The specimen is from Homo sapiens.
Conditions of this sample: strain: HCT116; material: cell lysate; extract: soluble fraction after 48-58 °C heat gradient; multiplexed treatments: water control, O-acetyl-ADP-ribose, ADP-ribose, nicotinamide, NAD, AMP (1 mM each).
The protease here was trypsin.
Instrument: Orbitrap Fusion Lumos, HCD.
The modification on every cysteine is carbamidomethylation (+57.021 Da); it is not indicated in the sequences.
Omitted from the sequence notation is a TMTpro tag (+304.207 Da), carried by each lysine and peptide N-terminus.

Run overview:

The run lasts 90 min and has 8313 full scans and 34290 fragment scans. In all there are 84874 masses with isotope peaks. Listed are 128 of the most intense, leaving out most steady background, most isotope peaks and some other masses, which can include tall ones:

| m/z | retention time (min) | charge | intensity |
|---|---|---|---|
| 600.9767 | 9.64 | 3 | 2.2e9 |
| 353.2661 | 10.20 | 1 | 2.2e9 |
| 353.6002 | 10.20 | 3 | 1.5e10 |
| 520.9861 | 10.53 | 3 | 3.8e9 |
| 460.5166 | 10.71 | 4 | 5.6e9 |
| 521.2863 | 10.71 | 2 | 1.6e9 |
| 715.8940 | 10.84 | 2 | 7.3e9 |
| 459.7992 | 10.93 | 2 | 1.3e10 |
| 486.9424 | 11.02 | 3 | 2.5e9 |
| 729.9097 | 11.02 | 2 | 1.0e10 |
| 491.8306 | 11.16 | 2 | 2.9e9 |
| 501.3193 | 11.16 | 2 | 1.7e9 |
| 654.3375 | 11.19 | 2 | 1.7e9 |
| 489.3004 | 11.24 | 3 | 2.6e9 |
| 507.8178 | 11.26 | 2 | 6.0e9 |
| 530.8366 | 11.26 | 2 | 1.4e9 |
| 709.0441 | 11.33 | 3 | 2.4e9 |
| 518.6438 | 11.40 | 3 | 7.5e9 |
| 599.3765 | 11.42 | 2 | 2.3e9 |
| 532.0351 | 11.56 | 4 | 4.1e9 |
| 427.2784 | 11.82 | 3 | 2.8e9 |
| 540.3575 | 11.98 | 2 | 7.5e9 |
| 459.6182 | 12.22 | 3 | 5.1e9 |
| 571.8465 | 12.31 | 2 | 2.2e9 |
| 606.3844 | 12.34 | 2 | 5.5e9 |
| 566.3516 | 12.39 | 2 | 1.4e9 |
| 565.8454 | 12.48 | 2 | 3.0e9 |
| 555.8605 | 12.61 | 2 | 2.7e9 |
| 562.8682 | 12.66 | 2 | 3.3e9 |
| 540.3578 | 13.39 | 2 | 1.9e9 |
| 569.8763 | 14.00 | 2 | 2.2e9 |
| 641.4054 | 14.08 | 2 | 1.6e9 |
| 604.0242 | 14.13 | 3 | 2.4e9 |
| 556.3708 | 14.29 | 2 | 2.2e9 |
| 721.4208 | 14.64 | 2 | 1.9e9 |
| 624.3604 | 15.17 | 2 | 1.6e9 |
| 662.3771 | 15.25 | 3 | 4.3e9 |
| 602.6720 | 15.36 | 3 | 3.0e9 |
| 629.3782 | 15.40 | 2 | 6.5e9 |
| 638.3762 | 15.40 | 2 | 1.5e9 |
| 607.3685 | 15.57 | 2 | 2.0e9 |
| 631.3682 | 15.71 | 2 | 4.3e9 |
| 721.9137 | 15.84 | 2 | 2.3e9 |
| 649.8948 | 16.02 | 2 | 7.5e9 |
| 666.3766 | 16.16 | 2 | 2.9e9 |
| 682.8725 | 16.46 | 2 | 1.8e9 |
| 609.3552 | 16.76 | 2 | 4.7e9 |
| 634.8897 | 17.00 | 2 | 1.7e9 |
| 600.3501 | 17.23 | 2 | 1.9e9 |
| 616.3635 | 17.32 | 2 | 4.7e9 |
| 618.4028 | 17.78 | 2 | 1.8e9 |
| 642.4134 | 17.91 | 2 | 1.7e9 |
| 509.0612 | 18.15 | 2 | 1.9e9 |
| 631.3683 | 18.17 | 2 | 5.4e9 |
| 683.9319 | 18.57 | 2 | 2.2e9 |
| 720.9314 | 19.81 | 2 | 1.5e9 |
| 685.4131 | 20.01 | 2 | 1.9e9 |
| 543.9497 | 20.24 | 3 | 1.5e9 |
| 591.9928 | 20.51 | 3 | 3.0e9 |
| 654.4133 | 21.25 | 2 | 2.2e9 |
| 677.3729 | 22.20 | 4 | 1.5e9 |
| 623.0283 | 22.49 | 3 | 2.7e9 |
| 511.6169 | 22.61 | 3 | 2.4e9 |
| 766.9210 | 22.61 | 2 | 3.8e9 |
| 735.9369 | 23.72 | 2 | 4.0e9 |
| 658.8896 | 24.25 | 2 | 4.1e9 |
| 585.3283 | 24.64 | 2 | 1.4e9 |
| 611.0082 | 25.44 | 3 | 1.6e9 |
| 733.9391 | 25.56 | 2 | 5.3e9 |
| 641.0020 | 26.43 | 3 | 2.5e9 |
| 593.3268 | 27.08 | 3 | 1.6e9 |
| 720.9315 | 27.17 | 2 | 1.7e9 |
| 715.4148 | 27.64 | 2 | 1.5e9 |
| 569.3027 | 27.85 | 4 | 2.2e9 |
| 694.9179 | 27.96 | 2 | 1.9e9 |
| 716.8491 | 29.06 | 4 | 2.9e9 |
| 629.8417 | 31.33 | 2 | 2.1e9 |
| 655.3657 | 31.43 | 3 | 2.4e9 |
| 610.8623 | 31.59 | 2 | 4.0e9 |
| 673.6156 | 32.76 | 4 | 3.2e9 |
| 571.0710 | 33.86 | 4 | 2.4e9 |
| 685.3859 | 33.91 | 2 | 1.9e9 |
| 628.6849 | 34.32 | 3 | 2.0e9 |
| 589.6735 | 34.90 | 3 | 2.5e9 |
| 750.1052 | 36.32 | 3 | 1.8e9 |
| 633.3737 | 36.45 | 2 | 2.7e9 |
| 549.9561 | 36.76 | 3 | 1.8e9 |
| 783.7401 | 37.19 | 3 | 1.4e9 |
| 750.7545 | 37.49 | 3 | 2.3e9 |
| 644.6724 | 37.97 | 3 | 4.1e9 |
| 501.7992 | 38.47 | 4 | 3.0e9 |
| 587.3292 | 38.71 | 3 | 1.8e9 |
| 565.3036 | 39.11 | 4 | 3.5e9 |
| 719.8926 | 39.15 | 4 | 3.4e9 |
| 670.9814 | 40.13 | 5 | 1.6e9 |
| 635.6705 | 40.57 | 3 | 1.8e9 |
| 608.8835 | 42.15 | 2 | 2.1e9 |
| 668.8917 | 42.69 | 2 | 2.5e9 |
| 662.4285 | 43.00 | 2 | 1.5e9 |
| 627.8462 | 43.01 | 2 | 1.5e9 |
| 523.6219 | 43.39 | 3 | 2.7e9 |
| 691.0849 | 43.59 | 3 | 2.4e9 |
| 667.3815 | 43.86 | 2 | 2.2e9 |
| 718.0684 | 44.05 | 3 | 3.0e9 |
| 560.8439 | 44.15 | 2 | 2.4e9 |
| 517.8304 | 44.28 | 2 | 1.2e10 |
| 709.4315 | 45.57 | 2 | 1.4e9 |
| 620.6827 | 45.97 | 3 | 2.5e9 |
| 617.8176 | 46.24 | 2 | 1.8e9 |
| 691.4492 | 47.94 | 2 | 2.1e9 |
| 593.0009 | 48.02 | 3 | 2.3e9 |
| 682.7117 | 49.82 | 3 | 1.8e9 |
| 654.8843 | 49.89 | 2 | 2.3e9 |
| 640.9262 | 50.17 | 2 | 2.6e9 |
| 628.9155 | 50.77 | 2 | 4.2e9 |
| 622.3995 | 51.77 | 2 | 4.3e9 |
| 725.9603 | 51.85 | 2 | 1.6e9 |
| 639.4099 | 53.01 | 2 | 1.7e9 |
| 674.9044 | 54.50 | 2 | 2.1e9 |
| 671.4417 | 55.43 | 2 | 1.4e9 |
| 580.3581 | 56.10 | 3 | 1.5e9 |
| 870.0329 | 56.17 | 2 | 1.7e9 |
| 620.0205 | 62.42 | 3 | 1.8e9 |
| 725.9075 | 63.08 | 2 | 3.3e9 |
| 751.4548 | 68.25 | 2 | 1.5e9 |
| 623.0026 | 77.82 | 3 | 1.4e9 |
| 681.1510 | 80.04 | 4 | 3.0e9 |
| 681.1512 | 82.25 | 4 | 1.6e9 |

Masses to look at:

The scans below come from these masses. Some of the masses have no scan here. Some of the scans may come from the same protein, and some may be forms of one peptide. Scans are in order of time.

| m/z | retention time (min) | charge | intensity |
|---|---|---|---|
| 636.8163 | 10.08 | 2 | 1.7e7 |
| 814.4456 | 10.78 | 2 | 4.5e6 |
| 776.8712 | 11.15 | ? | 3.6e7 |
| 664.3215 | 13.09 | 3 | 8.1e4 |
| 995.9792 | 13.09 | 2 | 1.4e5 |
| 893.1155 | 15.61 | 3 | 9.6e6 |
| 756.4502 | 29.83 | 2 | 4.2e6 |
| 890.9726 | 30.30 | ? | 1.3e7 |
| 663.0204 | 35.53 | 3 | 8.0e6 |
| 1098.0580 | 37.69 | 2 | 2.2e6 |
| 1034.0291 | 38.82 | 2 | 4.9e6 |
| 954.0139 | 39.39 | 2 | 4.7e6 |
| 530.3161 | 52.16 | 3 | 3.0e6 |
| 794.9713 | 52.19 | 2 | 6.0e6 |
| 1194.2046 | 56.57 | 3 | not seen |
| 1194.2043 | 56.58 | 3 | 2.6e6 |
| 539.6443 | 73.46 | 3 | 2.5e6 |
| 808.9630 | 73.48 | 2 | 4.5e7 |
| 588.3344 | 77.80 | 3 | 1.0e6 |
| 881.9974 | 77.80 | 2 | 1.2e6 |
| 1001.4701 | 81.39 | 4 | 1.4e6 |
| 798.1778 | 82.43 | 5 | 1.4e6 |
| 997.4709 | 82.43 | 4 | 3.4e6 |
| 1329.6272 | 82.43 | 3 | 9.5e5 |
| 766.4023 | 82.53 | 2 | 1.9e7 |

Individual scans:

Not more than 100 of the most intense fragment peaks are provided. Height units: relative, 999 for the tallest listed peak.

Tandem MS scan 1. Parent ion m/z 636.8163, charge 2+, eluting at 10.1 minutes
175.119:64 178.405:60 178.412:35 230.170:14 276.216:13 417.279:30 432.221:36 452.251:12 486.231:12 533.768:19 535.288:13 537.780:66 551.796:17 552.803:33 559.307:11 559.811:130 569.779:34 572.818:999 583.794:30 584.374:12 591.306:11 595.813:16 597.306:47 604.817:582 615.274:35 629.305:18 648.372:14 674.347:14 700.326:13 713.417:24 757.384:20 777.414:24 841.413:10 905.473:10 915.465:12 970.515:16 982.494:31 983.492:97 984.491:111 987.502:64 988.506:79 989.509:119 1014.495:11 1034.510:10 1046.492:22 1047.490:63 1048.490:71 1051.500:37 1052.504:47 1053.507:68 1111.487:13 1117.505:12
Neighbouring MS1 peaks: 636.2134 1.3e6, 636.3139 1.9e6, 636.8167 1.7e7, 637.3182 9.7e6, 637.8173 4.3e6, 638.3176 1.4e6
ID: M[+15.9949]M[+15.9949]LEQER (0.90)
Fragment annotation:
- 175.119: y1
- 432.221: y3
- 674.347: y5
- 452.251: b1
- 841.413: b4
- 757.384: y6-CH4SO
- 535.288: b2-CH4SO
- 648.372: b3-CH4SO
- 777.414: b4-CH4SO
- 905.473: b5-CH4SO
- 1034.510: b6-CH4SO
- 604.817: parent-CH4SO^2

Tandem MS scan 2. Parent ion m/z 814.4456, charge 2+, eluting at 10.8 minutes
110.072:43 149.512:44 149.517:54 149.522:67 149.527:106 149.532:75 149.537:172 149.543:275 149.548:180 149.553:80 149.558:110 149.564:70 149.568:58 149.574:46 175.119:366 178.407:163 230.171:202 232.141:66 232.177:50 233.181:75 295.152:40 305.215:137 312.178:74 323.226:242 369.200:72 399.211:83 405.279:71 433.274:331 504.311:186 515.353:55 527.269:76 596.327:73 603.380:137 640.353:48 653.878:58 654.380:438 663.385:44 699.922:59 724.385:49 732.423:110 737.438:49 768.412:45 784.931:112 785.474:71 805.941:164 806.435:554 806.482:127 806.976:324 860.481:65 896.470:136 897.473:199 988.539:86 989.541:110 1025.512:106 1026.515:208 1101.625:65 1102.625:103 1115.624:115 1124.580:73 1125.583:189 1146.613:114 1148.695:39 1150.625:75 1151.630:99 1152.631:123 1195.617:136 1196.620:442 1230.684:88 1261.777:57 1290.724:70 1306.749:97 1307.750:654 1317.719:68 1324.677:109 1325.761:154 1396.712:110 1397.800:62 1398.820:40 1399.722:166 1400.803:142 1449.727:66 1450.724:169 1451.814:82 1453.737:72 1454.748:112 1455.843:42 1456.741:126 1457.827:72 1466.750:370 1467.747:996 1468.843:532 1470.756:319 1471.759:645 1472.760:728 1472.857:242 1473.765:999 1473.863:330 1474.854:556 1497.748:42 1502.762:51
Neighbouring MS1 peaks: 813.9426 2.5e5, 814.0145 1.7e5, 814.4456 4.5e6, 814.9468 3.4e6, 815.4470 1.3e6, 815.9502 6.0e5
ID: QAVEQQIQSHR (0.90)
Fragment annotation:
- 175.119: y1
- 312.178: y2
- 399.211: y3
- 527.269: y4
- 640.353: y5
- 768.412: y6
- 896.470: y7
- 1025.512: y8
- 1124.580: y9
- 1195.617: y10
- 433.274: b1
- 504.311: b2
- 603.380: b3
- 732.423: b4
- 860.481: b5
- 988.539: b6
- 1101.625: b7
- 295.152: y2-NH3
- 405.279: a1
- 110.072: imm. H
- 305.215: whole tag

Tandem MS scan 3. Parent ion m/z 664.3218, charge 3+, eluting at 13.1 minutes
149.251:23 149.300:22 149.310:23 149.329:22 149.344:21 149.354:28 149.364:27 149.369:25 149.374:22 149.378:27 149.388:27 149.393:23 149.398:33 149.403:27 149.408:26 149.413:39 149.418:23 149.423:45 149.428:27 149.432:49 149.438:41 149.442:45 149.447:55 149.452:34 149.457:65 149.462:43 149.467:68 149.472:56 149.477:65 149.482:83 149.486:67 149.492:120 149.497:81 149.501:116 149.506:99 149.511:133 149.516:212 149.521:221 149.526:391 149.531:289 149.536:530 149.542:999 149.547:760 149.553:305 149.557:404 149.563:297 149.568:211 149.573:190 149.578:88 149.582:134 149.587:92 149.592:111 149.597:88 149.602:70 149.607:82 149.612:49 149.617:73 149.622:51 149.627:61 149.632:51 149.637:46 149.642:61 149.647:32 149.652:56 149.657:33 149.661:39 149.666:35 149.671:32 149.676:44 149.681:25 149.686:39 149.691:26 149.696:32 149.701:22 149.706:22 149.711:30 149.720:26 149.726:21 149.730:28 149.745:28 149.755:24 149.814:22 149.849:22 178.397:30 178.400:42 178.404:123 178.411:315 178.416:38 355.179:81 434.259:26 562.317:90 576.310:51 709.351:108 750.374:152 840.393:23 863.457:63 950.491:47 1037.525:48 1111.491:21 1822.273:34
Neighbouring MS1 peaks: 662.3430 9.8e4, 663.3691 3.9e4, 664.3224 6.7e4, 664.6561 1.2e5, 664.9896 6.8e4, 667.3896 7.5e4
ID: EQM[+15.9949]MNSSISSGSGSLR (0.90)
Fragment annotation:
- 576.310: y6
- 750.374: y8
- 863.457: y9
- 950.491: y10
- 1037.525: y11
- 434.259: b1
- 562.317: b2
- 709.351: b3
- 840.393: b4

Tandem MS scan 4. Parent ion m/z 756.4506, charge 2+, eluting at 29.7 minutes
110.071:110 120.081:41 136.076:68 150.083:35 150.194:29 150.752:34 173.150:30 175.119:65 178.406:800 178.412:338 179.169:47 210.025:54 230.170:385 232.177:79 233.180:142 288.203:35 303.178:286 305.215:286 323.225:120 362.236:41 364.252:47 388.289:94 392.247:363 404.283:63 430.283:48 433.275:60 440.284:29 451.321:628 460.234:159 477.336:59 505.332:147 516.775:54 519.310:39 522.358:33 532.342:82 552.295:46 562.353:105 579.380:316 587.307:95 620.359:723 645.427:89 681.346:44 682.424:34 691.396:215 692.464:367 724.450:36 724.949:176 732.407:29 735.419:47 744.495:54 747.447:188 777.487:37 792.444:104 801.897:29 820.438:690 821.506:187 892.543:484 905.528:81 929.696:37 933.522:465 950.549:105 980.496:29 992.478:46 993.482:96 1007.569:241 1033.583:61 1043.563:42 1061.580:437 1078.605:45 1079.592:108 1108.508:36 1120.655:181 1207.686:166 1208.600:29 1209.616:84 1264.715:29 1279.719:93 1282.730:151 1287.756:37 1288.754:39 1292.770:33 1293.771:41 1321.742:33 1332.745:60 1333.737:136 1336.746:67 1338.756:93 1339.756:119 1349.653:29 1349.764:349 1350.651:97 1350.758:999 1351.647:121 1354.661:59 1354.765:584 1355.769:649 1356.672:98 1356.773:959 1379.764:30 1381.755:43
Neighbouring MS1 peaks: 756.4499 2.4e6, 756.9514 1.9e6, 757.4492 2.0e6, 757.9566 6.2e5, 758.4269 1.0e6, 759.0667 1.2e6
ID: SIDAELQK (0.98)
Fragment annotation:
- 451.321: y1
- 579.380: y2
- 692.464: y3
- 821.506: y4
- 892.543: y5
- 1007.569: y6
- 1120.655: y7
- 392.247: b1
- 505.332: b2
- 620.359: b3
- 691.396: b4
- 820.438: b5
- 933.522: b6
- 1061.580: b7
- 562.353: y2-NH3
- 1043.563: b7-H2O
- 364.252: a1
- 477.336: a2
- 792.444: a5
- 905.528: a6
- 1033.583: a7
- 747.447: parent-H2O^2
- 305.215: whole tag

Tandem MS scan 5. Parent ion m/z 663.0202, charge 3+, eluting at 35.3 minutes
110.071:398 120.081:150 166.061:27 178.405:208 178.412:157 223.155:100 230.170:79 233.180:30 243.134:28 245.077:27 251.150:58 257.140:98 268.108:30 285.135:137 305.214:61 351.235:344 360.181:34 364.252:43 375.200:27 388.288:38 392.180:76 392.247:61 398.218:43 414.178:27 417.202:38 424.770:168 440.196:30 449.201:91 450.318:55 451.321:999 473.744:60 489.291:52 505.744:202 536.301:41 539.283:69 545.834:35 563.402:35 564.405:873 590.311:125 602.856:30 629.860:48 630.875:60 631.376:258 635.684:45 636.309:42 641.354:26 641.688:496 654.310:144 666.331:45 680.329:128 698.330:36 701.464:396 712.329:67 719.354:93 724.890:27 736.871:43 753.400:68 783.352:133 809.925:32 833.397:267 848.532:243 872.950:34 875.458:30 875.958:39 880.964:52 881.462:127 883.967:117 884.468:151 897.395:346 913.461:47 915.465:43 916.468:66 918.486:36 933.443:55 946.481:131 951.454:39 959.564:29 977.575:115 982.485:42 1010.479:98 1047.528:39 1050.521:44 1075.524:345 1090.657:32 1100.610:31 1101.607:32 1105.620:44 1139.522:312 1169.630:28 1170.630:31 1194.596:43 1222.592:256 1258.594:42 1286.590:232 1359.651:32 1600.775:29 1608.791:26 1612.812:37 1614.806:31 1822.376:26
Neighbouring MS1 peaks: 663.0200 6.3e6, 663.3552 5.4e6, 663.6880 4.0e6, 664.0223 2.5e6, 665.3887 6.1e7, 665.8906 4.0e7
ID: SM[+15.9949]DENLEFHIK (0.99)
Fragment annotation:
- 451.321: y1
- 564.405: y2
- 701.464: y3
- 351.235: y3^2
- 848.532: y4
- 424.770: y4^2
- 977.575: y5
- 489.291: y5^2
- 1090.657: y6
- 545.834: y6^2
- 602.856: y7^2
- 724.890: y9^2
- 392.247: b1
- 539.283: b2
- 654.310: b3
- 783.352: b4
- 897.395: b5
- 1010.479: b6
- 1139.522: b7
- 1286.590: b8
- 712.329: b9^2
- 959.564: y5-H2O
- 590.311: b3-CH4SO
- 719.354: b4-CH4SO
- 833.397: b5-CH4SO
- 946.481: b6-CH4SO
- 1075.524: b7-CH4SO
- 1222.592: b8-CH4SO
- 1359.651: b9-CH4SO
- 364.252: a1
- 982.485: a6
- 1258.594: a8
- 641.688: parent-CH4SO^3
- 223.155: internal-HI-CO
- 243.134: internal-LE
- 245.077: internal-DE
- 251.150: internal-HI
- 257.140: internal-FH-CO
- 285.135: internal-FH
- 398.218: internal-FHI
- 414.178: internal-EFH
- 110.071: imm. H
- 120.081: imm. F
- 305.214: whole tag

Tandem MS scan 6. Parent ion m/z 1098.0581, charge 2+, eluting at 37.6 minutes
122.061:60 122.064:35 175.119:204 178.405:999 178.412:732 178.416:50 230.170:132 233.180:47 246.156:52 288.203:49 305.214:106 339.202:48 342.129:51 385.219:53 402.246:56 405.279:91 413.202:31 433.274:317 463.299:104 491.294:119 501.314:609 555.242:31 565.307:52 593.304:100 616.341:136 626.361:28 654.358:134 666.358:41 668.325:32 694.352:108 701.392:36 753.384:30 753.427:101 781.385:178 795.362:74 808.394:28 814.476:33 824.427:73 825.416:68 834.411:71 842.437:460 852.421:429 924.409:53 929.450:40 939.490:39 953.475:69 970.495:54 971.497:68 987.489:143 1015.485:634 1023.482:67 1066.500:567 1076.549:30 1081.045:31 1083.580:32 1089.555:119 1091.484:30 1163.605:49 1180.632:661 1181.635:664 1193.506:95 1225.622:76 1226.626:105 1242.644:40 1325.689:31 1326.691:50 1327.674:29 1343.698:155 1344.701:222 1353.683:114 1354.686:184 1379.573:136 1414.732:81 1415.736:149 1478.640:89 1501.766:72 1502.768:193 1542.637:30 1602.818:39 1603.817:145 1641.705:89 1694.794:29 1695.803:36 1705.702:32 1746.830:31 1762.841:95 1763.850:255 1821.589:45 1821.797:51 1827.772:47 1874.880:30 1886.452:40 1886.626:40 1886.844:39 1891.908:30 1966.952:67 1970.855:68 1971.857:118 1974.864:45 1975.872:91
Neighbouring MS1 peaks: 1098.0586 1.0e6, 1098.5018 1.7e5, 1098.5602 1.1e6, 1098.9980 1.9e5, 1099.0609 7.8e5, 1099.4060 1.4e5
ID: QCTSAYPLQPEDVNLR (0.99)
Fragment annotation:
- 175.119: y1
- 288.203: y2
- 402.246: y3
- 501.314: y4
- 616.341: y5
- 842.437: y7
- 970.495: y8
- 1083.580: y9
- 1180.632: y10
- 1343.698: y11
- 1414.732: y12
- 1501.766: y13
- 1602.818: y14
- 1762.841: y15
- 433.274: b1
- 593.304: b2
- 694.352: b3
- 781.385: b4
- 852.421: b5
- 1015.485: b6
- 1225.622: b8
- 1353.683: b9
- 1694.794: b12
- 385.219: y3-NH3
- 824.427: y7-H2O
- 825.416: y7-NH3
- 953.475: y8-NH3
- 1163.605: y10-NH3
- 1325.689: y11-H2O
- 834.411: b5-H2O
- 405.279: a1
- 565.307: a2
- 666.358: a3
- 753.384: a4
- 987.489: a6
- 1089.555: parent-NH3^2
- 339.202: internal-PLQ
- 342.129: internal-PED
- 555.242: internal-PEDVN
- 668.325: internal-PEDVNL
- 305.214: whole tag
- 1181.635: y10 isotope
- 1226.626: b8 isotope
- 1344.701: y11 isotope
- 1354.686: b9 isotope
- 1695.803: b12 isotope

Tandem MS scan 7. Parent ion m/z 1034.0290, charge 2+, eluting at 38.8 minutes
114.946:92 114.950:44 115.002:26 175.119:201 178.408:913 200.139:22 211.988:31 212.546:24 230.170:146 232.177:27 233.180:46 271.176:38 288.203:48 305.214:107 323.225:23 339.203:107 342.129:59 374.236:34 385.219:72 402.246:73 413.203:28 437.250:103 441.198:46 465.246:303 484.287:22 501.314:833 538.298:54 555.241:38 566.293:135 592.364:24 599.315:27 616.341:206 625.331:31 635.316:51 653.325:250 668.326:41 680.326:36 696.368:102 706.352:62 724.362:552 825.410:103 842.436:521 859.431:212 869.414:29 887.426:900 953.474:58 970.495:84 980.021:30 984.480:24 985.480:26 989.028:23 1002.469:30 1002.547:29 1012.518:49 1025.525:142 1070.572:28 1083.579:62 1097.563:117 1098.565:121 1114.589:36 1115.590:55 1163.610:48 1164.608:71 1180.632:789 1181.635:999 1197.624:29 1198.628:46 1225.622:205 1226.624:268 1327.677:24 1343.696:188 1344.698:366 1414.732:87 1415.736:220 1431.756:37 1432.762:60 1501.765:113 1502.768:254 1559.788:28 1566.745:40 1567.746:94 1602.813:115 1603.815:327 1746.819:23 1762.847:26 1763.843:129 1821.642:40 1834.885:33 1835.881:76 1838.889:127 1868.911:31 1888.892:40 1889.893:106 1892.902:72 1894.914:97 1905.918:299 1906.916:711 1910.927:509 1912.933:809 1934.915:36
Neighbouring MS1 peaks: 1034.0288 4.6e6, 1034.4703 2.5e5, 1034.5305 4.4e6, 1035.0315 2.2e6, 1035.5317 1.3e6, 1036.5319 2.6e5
Compared with scan 6, the neutral mass is about 128.06 Da lighter. Recurring here: that scan's y7, y8, y9, y10, y11, y12, y13 and y14. Moved by the same mass: that scan's b2 to 465.246 (b1 here), b3 to 566.293 (b2 here), b4 to 653.325 (b3 here), b5 to 724.362 (b4 here), b6 to 887.426 (b5 here).
ID: CTSAYPLQPEDVNLR (0.99)
Fragment annotation:
- 175.119: y1
- 288.203: y2
- 402.246: y3
- 501.314: y4
- 616.341: y5
- 842.436: y7
- 970.495: y8
- 1083.579: y9
- 1180.632: y10
- 1343.696: y11
- 1414.732: y12
- 1501.765: y13
- 1602.813: y14
- 465.246: b1
- 566.293: b2
- 653.325: b3
- 724.362: b4
- 887.426: b5
- 984.480: b6
- 1097.563: b7
- 1225.622: b8
- 1566.745: b11
- 271.176: y2-NH3
- 385.219: y3-NH3
- 484.287: y4-NH3
- 599.315: y5-NH3
- 825.410: y7-NH3
- 953.474: y8-NH3
- 1163.610: y10-NH3
- 635.316: b3-H2O
- 706.352: b4-H2O
- 869.414: b5-H2O
- 437.250: a1
- 538.298: a2
- 625.331: a3
- 696.368: a4
- 859.431: a5
- 1197.624: a8
- 339.203: internal-PLQ
- 342.129: internal-PED
- 441.198: internal-PEDV
- 555.241: internal-PEDVN
- 668.326: internal-PEDVNL
- 680.326: internal-PLQPED
- 305.214: whole tag
- 985.480: b6 isotope
- 1098.565: b7 isotope
- 1181.635: y10 isotope
- 1226.624: b8 isotope

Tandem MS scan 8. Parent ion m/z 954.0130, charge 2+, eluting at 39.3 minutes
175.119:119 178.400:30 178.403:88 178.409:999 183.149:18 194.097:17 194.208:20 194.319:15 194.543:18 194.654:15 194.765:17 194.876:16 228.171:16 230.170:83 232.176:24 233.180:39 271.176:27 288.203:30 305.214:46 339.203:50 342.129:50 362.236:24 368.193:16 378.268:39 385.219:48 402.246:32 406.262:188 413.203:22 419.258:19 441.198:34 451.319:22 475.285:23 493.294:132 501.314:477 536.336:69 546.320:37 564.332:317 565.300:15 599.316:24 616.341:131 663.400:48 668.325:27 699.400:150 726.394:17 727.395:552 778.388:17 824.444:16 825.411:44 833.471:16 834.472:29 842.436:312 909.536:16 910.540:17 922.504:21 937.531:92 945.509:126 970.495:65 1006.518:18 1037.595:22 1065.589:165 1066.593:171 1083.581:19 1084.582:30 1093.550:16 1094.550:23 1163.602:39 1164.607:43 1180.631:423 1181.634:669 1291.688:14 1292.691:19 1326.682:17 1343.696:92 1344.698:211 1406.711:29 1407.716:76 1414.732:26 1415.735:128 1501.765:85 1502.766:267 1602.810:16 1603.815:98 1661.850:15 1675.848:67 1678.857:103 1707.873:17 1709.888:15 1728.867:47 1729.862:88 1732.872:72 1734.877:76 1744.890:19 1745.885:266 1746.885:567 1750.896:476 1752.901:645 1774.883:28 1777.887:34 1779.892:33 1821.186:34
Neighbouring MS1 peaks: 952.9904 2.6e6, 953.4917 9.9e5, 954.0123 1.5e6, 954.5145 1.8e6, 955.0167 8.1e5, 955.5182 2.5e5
Relative to scan 7, this peptide measures about 160.03 Da lighter. Shared peaks include that scan's y5, y7, y8, y9, y10, y11, y12 and y13. Moved by the same mass: scan 7's b2 to 406.262 (b1 here), b3 to 493.294 (b2 here), b4 to 564.332 (b3 here), b5 to 727.395 (b4 here), b6 to 824.444 (b5 here).
ID: TSAYPLQPEDVNLR (0.99)
Fragment annotation:
- 175.119: y1
- 288.203: y2
- 402.246: y3
- 501.314: y4
- 616.341: y5
- 842.436: y7
- 970.495: y8
- 1083.581: y9
- 1180.631: y10
- 1343.696: y11
- 1414.732: y12
- 1501.765: y13
- 406.262: b1
- 493.294: b2
- 564.332: b3
- 727.395: b4
- 824.444: b5
- 937.531: b6
- 1065.589: b7
- 1291.688: b9
- 1406.711: b10
- 271.176: y2-NH3
- 385.219: y3-NH3
- 599.316: y5-NH3
- 825.411: y7-NH3
- 1163.602: y10-NH3
- 475.285: b2-H2O
- 546.320: b3-H2O
- 1602.810: b12-NH3
- 378.268: a1
- 536.336: a3
- 699.400: a4
- 909.536: a6
- 1037.595: a7
- 339.203: internal-PLQ
- 342.129: internal-PED
- 441.198: internal-PEDV
- 565.300: internal-PLQPE
- 668.325: internal-PEDVNL
- 305.214: whole tag
- 910.540: a6 isotope
- 1066.593: b7 isotope
- 1164.607: y10-NH3 isotope
- 1292.691: b9 isotope

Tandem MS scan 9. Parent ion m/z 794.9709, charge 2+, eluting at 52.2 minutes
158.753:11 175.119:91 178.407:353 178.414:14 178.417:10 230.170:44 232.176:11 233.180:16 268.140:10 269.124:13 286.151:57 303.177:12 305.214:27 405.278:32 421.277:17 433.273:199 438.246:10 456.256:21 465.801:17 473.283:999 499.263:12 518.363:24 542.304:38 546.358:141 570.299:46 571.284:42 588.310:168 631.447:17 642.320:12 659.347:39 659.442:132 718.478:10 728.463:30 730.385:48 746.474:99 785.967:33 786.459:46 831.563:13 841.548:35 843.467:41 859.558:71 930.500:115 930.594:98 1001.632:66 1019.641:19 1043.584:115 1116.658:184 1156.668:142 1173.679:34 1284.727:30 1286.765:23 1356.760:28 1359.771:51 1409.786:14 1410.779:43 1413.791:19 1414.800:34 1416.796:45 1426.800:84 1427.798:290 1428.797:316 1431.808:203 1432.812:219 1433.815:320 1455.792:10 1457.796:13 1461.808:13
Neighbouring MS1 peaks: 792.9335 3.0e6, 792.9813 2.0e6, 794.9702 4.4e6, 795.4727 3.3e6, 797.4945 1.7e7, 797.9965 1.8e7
ID: QLLSLAAN[+0.9840]GIQR (0.99)
Fragment annotation:
- 175.119: y1
- 303.177: y2
- 473.283: y4
- 588.310: y5
- 659.347: y6
- 730.385: y7
- 843.467: y8
- 930.500: y9
- 1043.584: y10
- 1156.668: y11
- 433.273: b1
- 546.358: b2
- 659.442: b3
- 746.474: b4
- 859.558: b5
- 930.594: b6
- 1001.632: b7
- 1116.658: b8
- 1173.679: b9
- 1286.765: b10
- 286.151: y2-NH3
- 456.256: y4-NH3
- 571.284: y5-NH3
- 642.320: y6-NH3
- 728.463: b4-H2O
- 841.548: b5-H2O
- 405.278: a1
- 518.363: a2
- 631.447: a3
- 718.478: a4
- 831.563: a5
- 785.967: parent-H2O^2
- 786.459: parent-NH3^2
- 305.214: whole tag

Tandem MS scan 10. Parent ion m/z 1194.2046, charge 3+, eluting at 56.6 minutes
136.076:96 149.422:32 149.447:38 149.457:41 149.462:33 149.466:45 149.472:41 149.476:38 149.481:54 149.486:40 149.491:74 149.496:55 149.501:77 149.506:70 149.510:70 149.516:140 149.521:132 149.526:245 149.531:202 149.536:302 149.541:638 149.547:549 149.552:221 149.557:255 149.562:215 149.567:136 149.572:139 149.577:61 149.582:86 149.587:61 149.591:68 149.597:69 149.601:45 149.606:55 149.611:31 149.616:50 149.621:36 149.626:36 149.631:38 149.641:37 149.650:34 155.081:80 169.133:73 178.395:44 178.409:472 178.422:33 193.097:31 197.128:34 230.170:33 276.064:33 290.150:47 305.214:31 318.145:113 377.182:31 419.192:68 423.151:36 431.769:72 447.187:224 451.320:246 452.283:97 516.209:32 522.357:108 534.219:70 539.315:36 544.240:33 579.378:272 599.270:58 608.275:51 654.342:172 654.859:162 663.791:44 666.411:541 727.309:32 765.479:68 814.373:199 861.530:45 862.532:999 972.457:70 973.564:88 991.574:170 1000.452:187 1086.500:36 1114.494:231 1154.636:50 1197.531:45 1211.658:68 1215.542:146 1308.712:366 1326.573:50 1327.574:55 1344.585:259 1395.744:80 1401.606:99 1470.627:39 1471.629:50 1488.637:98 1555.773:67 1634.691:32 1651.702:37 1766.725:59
ID: FSDCWNTEGSYDCVCSPGYEPVSGAK (0.99)
Fragment annotation:
- 451.320: y1
- 522.357: y2
- 579.378: y3
- 666.411: y4
- 765.479: y5
- 862.532: y6
- 431.769: y6^2
- 991.574: y7
- 1154.636: y8
- 1211.658: y9
- 1308.712: y10
- 654.859: y10^2
- 1395.744: y11
- 1555.773: y12
- 452.283: b1
- 539.315: b2
- 654.342: b3
- 814.373: b4
- 1000.452: b5
- 1114.494: b6
- 1215.542: b7
- 1344.585: b8
- 1401.606: b9
- 1488.637: b10
- 1651.702: b11
- 1766.725: b12
- 973.564: y7-H2O
- 1197.531: b7-H2O
- 1326.573: b8-H2O
- 1470.627: b10-H2O
- 972.457: a5
- 1086.500: a6
- 155.081: internal-PG
- 169.133: internal-PV-CO
- 197.128: internal-PV
- 276.064: internal-DC
- 318.145: internal-PGY
- 423.151: internal-GSYD
- 447.187: internal-PGYE
- 544.240: internal-PGYEP
- 136.076: imm. Y
- 305.214: whole tag
- 1327.574: b8-H2O isotope
- 1471.629: b10-H2O isotope

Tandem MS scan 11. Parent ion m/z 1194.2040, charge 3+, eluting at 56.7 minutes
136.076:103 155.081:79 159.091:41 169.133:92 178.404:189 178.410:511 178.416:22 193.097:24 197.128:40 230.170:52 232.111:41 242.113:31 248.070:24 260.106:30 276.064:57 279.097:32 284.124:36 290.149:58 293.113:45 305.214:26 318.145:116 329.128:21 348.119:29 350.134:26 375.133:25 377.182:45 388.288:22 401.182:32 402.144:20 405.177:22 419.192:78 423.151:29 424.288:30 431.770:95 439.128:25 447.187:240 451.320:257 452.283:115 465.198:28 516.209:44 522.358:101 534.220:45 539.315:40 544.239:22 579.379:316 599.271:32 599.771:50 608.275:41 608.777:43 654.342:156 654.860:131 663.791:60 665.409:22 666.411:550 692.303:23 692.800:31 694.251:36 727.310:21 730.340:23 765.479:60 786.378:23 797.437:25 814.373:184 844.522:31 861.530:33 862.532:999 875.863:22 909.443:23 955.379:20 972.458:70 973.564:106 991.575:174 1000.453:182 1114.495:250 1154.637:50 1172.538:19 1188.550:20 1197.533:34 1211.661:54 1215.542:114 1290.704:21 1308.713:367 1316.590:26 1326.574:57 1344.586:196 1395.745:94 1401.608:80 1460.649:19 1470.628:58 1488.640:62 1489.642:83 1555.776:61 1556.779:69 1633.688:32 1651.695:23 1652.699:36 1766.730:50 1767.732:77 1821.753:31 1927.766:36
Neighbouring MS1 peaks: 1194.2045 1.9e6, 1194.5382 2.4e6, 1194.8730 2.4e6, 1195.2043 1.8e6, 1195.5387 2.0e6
The same precursor as scan 10 and at about the same time. Recurring here: that scan's y6^2, y7, y8, y9, y10, y10^2, y11 and y12.
ID: FSDCWNTEGSYDCVCSPGYEPVSGAK (0.99)
Fragment annotation:
- 451.320: y1
- 522.358: y2
- 579.379: y3
- 666.411: y4
- 765.479: y5
- 862.532: y6
- 431.770: y6^2
- 991.575: y7
- 1154.637: y8
- 1211.661: y9
- 1308.713: y10
- 654.860: y10^2
- 1395.745: y11
- 1555.776: y12
- 452.283: b1
- 539.315: b2
- 654.342: b3
- 814.373: b4
- 1000.453: b5
- 1114.495: b6
- 1215.542: b7
- 1344.586: b8
- 1401.608: b9
- 1488.640: b10
- 1651.695: b11
- 1766.730: b12
- 844.522: y6-H2O
- 973.564: y7-H2O
- 1290.704: y10-H2O
- 1197.533: b7-H2O
- 1326.574: b8-H2O
- 1470.628: b10-H2O
- 1633.688: b11-H2O
- 424.288: a1
- 786.378: a4
- 972.458: a5
- 1316.590: a8
- 1460.649: a10
- 155.081: internal-PG
- 169.133: internal-PV-CO
- 197.128: internal-PV
- 232.111: internal-CV-CO
- 242.113: internal-SPG
- 248.070: internal-CS
- 260.106: internal-CV
- 276.064: internal-DC
- 279.097: internal-YD
- 293.113: internal-YE
- 318.145: internal-PGY
- 350.134: internal-GYE
- 375.133: internal-DCV
- 402.144: internal-CSPG
- 405.177: internal-SPGY
- 423.151: internal-GSYD
- 439.128: internal-YDC
- 447.187: internal-PGYE
- 544.239: internal-PGYEP
- 136.076: imm. Y
- 159.091: imm. W
- 305.214: whole tag
- 1489.642: b10 isotope
- 1556.779: y12 isotope
- 1652.699: b11 isotope
- 1767.732: b12 isotope

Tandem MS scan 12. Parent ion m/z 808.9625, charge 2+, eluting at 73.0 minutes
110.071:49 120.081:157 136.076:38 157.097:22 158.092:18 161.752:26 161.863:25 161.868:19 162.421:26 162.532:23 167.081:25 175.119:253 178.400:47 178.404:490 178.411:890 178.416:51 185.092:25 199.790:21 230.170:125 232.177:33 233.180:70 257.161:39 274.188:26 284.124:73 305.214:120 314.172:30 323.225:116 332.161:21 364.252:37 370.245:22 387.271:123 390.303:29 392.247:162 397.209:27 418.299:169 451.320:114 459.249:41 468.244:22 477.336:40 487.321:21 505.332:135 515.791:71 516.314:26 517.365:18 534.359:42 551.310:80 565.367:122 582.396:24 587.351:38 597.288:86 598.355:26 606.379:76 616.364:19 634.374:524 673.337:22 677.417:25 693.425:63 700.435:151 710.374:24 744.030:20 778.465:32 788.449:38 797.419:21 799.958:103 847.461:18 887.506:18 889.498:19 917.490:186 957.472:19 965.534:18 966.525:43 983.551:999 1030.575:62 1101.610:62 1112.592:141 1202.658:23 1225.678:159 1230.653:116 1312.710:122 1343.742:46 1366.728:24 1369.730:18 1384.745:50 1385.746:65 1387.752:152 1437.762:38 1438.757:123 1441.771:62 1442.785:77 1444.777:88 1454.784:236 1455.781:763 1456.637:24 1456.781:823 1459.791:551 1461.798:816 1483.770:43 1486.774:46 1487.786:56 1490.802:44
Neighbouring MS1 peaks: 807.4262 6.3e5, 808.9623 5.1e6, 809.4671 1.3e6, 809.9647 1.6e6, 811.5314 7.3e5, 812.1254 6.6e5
ID: SLEPGELAELVR (0.99)
Fragment annotation:
- 175.119: y1
- 274.188: y2
- 387.271: y3
- 516.314: y4
- 587.351: y5
- 700.435: y6
- 983.551: y9
- 1112.592: y10
- 1225.678: y11
- 392.247: b1
- 505.332: b2
- 634.374: b3
- 788.449: b5
- 917.490: b6
- 1030.575: b7
- 1101.610: b8
- 1230.653: b9
- 1343.742: b10
- 158.092: y1-NH3
- 257.161: y2-NH3
- 370.245: y3-NH3
- 965.534: y9-H2O
- 966.525: y9-NH3
- 487.321: b2-H2O
- 616.364: b3-H2O
- 364.252: a1
- 477.336: a2
- 606.379: a3
- 889.498: a6
- 1202.658: a9
- 799.958: parent-H2O^2
- 284.124: internal-EPG
- 314.172: internal-ELA
- 397.209: internal-LEPG
- 468.244: internal-PGELA
- 597.288: internal-PGELAE
- 305.214: whole tag

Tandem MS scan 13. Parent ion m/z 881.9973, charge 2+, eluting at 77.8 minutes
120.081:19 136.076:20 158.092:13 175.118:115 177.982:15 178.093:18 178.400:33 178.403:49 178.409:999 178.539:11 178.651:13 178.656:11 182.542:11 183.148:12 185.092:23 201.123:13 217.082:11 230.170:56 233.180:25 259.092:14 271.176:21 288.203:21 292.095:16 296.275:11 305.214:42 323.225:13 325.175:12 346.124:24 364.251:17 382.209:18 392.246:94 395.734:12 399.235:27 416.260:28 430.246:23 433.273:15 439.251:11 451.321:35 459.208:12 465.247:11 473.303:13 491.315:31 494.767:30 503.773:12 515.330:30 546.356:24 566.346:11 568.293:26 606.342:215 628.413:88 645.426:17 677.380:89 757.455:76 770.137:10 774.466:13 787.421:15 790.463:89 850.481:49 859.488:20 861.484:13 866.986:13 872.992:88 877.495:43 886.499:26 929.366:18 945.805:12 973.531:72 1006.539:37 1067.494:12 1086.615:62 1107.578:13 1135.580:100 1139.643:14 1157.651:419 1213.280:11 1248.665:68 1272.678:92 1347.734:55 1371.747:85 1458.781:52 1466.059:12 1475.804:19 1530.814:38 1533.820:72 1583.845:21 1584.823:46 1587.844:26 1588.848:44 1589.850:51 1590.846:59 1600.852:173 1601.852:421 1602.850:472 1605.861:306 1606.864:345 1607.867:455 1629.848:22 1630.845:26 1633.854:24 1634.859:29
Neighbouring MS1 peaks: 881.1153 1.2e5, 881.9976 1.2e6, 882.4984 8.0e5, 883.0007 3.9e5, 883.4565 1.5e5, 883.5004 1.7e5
ID: SVDALSEELVQLR (0.99)
Fragment annotation:
- 175.118: y1
- 288.203: y2
- 416.260: y3
- 515.330: y4
- 628.413: y5
- 757.455: y6
- 886.499: y7
- 973.531: y8
- 1086.615: y9
- 1157.651: y10
- 1272.678: y11
- 1371.747: y12
- 392.246: b1
- 491.315: b2
- 606.342: b3
- 677.380: b4
- 790.463: b5
- 877.495: b6
- 1006.539: b7
- 1135.580: b8
- 1248.665: b9
- 1347.734: b10
- 1475.804: b11
- 158.092: y1-NH3
- 271.176: y2-NH3
- 399.235: y3-NH3
- 1139.643: y10-H2O
- 473.303: b2-H2O
- 859.488: b6-H2O
- 364.251: a1
- 1107.578: a8
- 872.992: parent-H2O^2
- 346.124: internal-SEE
- 459.208: internal-LSEE
- 305.214: whole tag

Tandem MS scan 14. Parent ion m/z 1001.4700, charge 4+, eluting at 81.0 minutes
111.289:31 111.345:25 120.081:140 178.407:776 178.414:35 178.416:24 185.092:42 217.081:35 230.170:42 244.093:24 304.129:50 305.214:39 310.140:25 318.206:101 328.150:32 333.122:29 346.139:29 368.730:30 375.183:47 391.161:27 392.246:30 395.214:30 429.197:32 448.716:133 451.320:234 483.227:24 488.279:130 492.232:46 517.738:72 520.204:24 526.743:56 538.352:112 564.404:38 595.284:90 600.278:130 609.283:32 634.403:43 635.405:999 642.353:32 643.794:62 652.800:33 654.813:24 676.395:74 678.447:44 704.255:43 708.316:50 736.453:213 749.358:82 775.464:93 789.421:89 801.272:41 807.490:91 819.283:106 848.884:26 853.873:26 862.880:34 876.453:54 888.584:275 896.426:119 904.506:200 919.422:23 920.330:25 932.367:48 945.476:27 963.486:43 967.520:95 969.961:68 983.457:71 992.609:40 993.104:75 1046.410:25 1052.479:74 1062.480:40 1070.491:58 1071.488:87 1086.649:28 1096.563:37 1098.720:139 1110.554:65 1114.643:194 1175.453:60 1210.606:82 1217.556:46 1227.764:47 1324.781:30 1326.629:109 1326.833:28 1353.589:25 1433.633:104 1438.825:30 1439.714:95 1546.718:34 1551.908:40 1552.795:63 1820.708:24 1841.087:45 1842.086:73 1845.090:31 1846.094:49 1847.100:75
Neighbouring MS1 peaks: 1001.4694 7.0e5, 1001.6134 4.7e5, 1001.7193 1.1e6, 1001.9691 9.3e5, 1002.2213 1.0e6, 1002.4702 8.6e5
ID: CNP[+15.9949]GFSSFSEIITTPTETCDDINECATPSK (0.45); or other (0.55)
Fragment annotation:
- 451.320: y1
- 538.352: y2
- 635.405: y3
- 318.206: y3^2
- 736.453: y4
- 368.730: y4^2
- 807.490: y5
- 967.520: y6
- 1096.563: y7
- 1210.606: y8
- 1071.488: y16^2
- 749.358: b4
- 896.426: b5
- 983.457: b6
- 1070.491: b7
- 1217.556: b8
- 1433.633: b10
- 1546.718: b11
- 848.884: y12-NH3^2
- 1062.480: y16-H2O^2
- 1052.479: b7-H2O
- 310.140: internal-PTE-H2O
- 328.150: internal-PTE
- 333.122: internal-CAT
- 429.197: internal-TPTE
- 704.255: internal-PTETCD
- 120.081: imm. F
- 305.214: whole tag

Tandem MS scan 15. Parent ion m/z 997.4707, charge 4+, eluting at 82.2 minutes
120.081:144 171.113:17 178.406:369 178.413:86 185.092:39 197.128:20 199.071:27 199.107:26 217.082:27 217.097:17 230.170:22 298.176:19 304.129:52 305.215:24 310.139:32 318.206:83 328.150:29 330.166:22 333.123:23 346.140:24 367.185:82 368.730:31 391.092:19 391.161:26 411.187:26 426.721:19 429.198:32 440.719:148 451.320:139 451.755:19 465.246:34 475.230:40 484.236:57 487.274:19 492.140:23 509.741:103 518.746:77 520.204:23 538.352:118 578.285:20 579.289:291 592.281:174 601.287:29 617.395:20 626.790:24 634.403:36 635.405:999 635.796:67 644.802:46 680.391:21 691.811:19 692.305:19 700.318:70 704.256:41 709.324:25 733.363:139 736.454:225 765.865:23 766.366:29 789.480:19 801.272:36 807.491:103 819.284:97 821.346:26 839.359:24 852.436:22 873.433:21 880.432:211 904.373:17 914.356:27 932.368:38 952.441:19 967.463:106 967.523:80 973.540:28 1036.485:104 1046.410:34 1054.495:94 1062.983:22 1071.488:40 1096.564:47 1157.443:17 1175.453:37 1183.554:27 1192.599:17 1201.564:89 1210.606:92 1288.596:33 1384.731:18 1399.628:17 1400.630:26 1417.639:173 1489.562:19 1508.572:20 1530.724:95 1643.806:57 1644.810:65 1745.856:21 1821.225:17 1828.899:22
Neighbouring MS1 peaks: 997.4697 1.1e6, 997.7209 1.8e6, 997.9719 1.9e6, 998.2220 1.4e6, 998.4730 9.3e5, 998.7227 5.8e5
ID: CNPGFSSFSEIITTPTETCDDINECATPSK (0.99)
Fragment annotation:
- 451.320: y1
- 538.352: y2
- 635.405: y3
- 318.206: y3^2
- 736.454: y4
- 368.730: y4^2
- 807.491: y5
- 967.523: y6
- 1096.564: y7
- 1210.606: y8
- 1071.488: y16^2
- 465.246: b1
- 579.289: b2
- 733.363: b4
- 880.432: b5
- 967.463: b6
- 1054.495: b7
- 1201.564: b8
- 1288.596: b9
- 1417.639: b10
- 1530.724: b11
- 1643.806: b12
- 617.395: y3-H2O
- 789.480: y5-H2O
- 1192.599: y8-H2O
- 1062.983: y16-NH3^2
- 1036.485: b7-H2O
- 1183.554: b8-H2O
- 1399.628: b10-H2O
- 852.436: a5
- 171.113: internal-TP-CO
- 185.092: internal-PS
- 199.071: internal-SE-H2O
- 199.107: internal-TP
- 217.082: internal-SE
- 310.139: internal-PTE-H2O
- 328.150: internal-PTE
- 330.166: internal-SEI
- 333.123: internal-CAT
- 391.092: internal-CDD
- 429.198: internal-TPTE
- 492.140: internal-TCDD
- 704.256: internal-PTETCD
- 120.081: imm. F
- 305.215: whole tag
- 1400.630: b10-H2O isotope
- 1644.810: b12 isotope

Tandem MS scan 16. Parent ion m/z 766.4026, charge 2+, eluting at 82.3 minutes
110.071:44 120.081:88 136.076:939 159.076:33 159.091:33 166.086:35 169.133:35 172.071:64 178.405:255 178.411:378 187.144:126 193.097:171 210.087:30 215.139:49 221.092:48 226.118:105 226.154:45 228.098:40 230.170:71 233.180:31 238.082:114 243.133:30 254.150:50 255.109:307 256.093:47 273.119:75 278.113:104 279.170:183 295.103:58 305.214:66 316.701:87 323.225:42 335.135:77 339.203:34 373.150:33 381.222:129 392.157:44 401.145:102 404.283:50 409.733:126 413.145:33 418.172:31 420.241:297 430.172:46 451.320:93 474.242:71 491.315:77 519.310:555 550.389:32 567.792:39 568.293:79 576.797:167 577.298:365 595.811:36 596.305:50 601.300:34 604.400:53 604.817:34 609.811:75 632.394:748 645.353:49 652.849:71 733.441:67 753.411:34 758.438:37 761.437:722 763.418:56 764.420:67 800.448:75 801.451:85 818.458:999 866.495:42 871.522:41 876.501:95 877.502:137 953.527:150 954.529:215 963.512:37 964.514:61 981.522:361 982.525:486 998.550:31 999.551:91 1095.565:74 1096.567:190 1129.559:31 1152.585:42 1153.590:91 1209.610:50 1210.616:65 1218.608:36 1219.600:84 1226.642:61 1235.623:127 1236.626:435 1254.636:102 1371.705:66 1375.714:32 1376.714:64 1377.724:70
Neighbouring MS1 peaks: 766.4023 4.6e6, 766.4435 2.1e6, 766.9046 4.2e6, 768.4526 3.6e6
ID: DVLEGYNGTIF (0.99)
Fragment annotation:
- 166.086: y1
- 279.170: y2
- 420.241: b1
- 519.310: b2
- 632.394: b3
- 761.437: b4
- 818.458: b5
- 981.522: b6
- 1095.565: b7
- 1152.585: b8
- 800.448: b5-H2O
- 963.512: b6-H2O
- 1235.623: b9-H2O
- 491.315: a2
- 604.400: a3
- 733.441: a4
- 953.527: a6
- 159.076: internal-GT
- 172.071: internal-NG
- 187.144: internal-TI-CO
- 193.097: internal-GY-CO
- 215.139: internal-TI
- 221.092: internal-GY
- 243.133: internal-LE
- 255.109: internal-NGT-H2O
- 273.119: internal-NGT
- 278.113: internal-YN
- 335.135: internal-GYN
- 392.157: internal-GYNG
- 120.081: imm. F
- 136.076: imm. Y
- 305.214: whole tag

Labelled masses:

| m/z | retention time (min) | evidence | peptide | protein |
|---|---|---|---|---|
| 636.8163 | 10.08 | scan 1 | M[+15.9949]M[+15.9949]LEQER | KIF5B |
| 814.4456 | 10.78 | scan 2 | QAVEQQIQSHR | KIF5B |
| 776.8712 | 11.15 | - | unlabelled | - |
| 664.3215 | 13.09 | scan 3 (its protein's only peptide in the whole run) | EQM[+15.9949]MNSSISSGSGSLR | DLG1 (rests on one peptide) |
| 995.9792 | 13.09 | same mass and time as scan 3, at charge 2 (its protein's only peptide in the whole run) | EQM[+15.9949]MNSSISSGSGSLR | DLG1 (rests on one peptide) |
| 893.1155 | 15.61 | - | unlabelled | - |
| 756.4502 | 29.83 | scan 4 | SIDAELQK | KIF5B (or a close relative) |
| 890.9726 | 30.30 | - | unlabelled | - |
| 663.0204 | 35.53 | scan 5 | SM[+15.9949]DENLEFHIK | KIF5B (or a close relative) |
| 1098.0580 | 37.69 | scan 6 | QCTSAYPLQPEDVNLR | NANS |
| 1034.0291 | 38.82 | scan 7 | CTSAYPLQPEDVNLR | NANS |
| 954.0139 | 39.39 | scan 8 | TSAYPLQPEDVNLR | NANS |
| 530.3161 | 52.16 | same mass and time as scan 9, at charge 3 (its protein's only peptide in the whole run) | QLLSLAAN[+0.9840]GIQR | NUP58 (rests on one peptide) |
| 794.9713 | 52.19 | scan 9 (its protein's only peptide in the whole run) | QLLSLAAN[+0.9840]GIQR | NUP58 (rests on one peptide) |
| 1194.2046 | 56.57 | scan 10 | FSDCWNTEGSYDCVCSPGYEPVSGAK | ADGRE5 (or a close relative) |
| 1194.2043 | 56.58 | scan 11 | FSDCWNTEGSYDCVCSPGYEPVSGAK | ADGRE5 (or a close relative) |
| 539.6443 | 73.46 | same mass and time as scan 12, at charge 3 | SLEPGELAELVR | NANS |
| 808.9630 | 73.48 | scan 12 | SLEPGELAELVR | NANS |
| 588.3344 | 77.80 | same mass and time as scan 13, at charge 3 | SVDALSEELVQLR | KIF5B |
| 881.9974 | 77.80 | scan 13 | SVDALSEELVQLR | KIF5B |
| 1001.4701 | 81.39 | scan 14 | CNP[+15.9949]GFSSFSEIITTPTETCDDINECATPSK (only a guess) | ADGRE5, if the peptide is right |
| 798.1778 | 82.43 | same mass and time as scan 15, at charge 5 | CNPGFSSFSEIITTPTETCDDINECATPSK | ADGRE5 |
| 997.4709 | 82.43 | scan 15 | CNPGFSSFSEIITTPTETCDDINECATPSK | ADGRE5 |
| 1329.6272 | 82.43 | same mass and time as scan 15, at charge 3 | CNPGFSSFSEIITTPTETCDDINECATPSK | ADGRE5 |
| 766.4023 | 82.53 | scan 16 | DVLEGYNGTIF | KIF5B (or a close relative) |

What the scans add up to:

- Scans 1, 2, 4, 5, 13 and 16: 6 peptides of Kinesin-1 heavy chain (KIF5B, P33176). These scans cover residues 72-82, 121-131, 532-539, 663-675, 699-709 and 740-746 of its 963 residues. 3 of the peptides could also come from a close relative.
- Scans 6, 7, 8 and 12: 4 peptides of N-acetylneuraminate-9-phosphate synthase (NANS, Q9NR45). These scans cover residues 183-198 and 253-264 of its 359 residues.
- Scans 10, 11 and 15: 2 peptides of Adhesion G protein-coupled receptor E5 (ADGRE5, P48960). These scans cover residues 44-73 and 79-104 of its 835 residues. 1 of the peptides could also come from a close relative. Scan 14 may belong here too.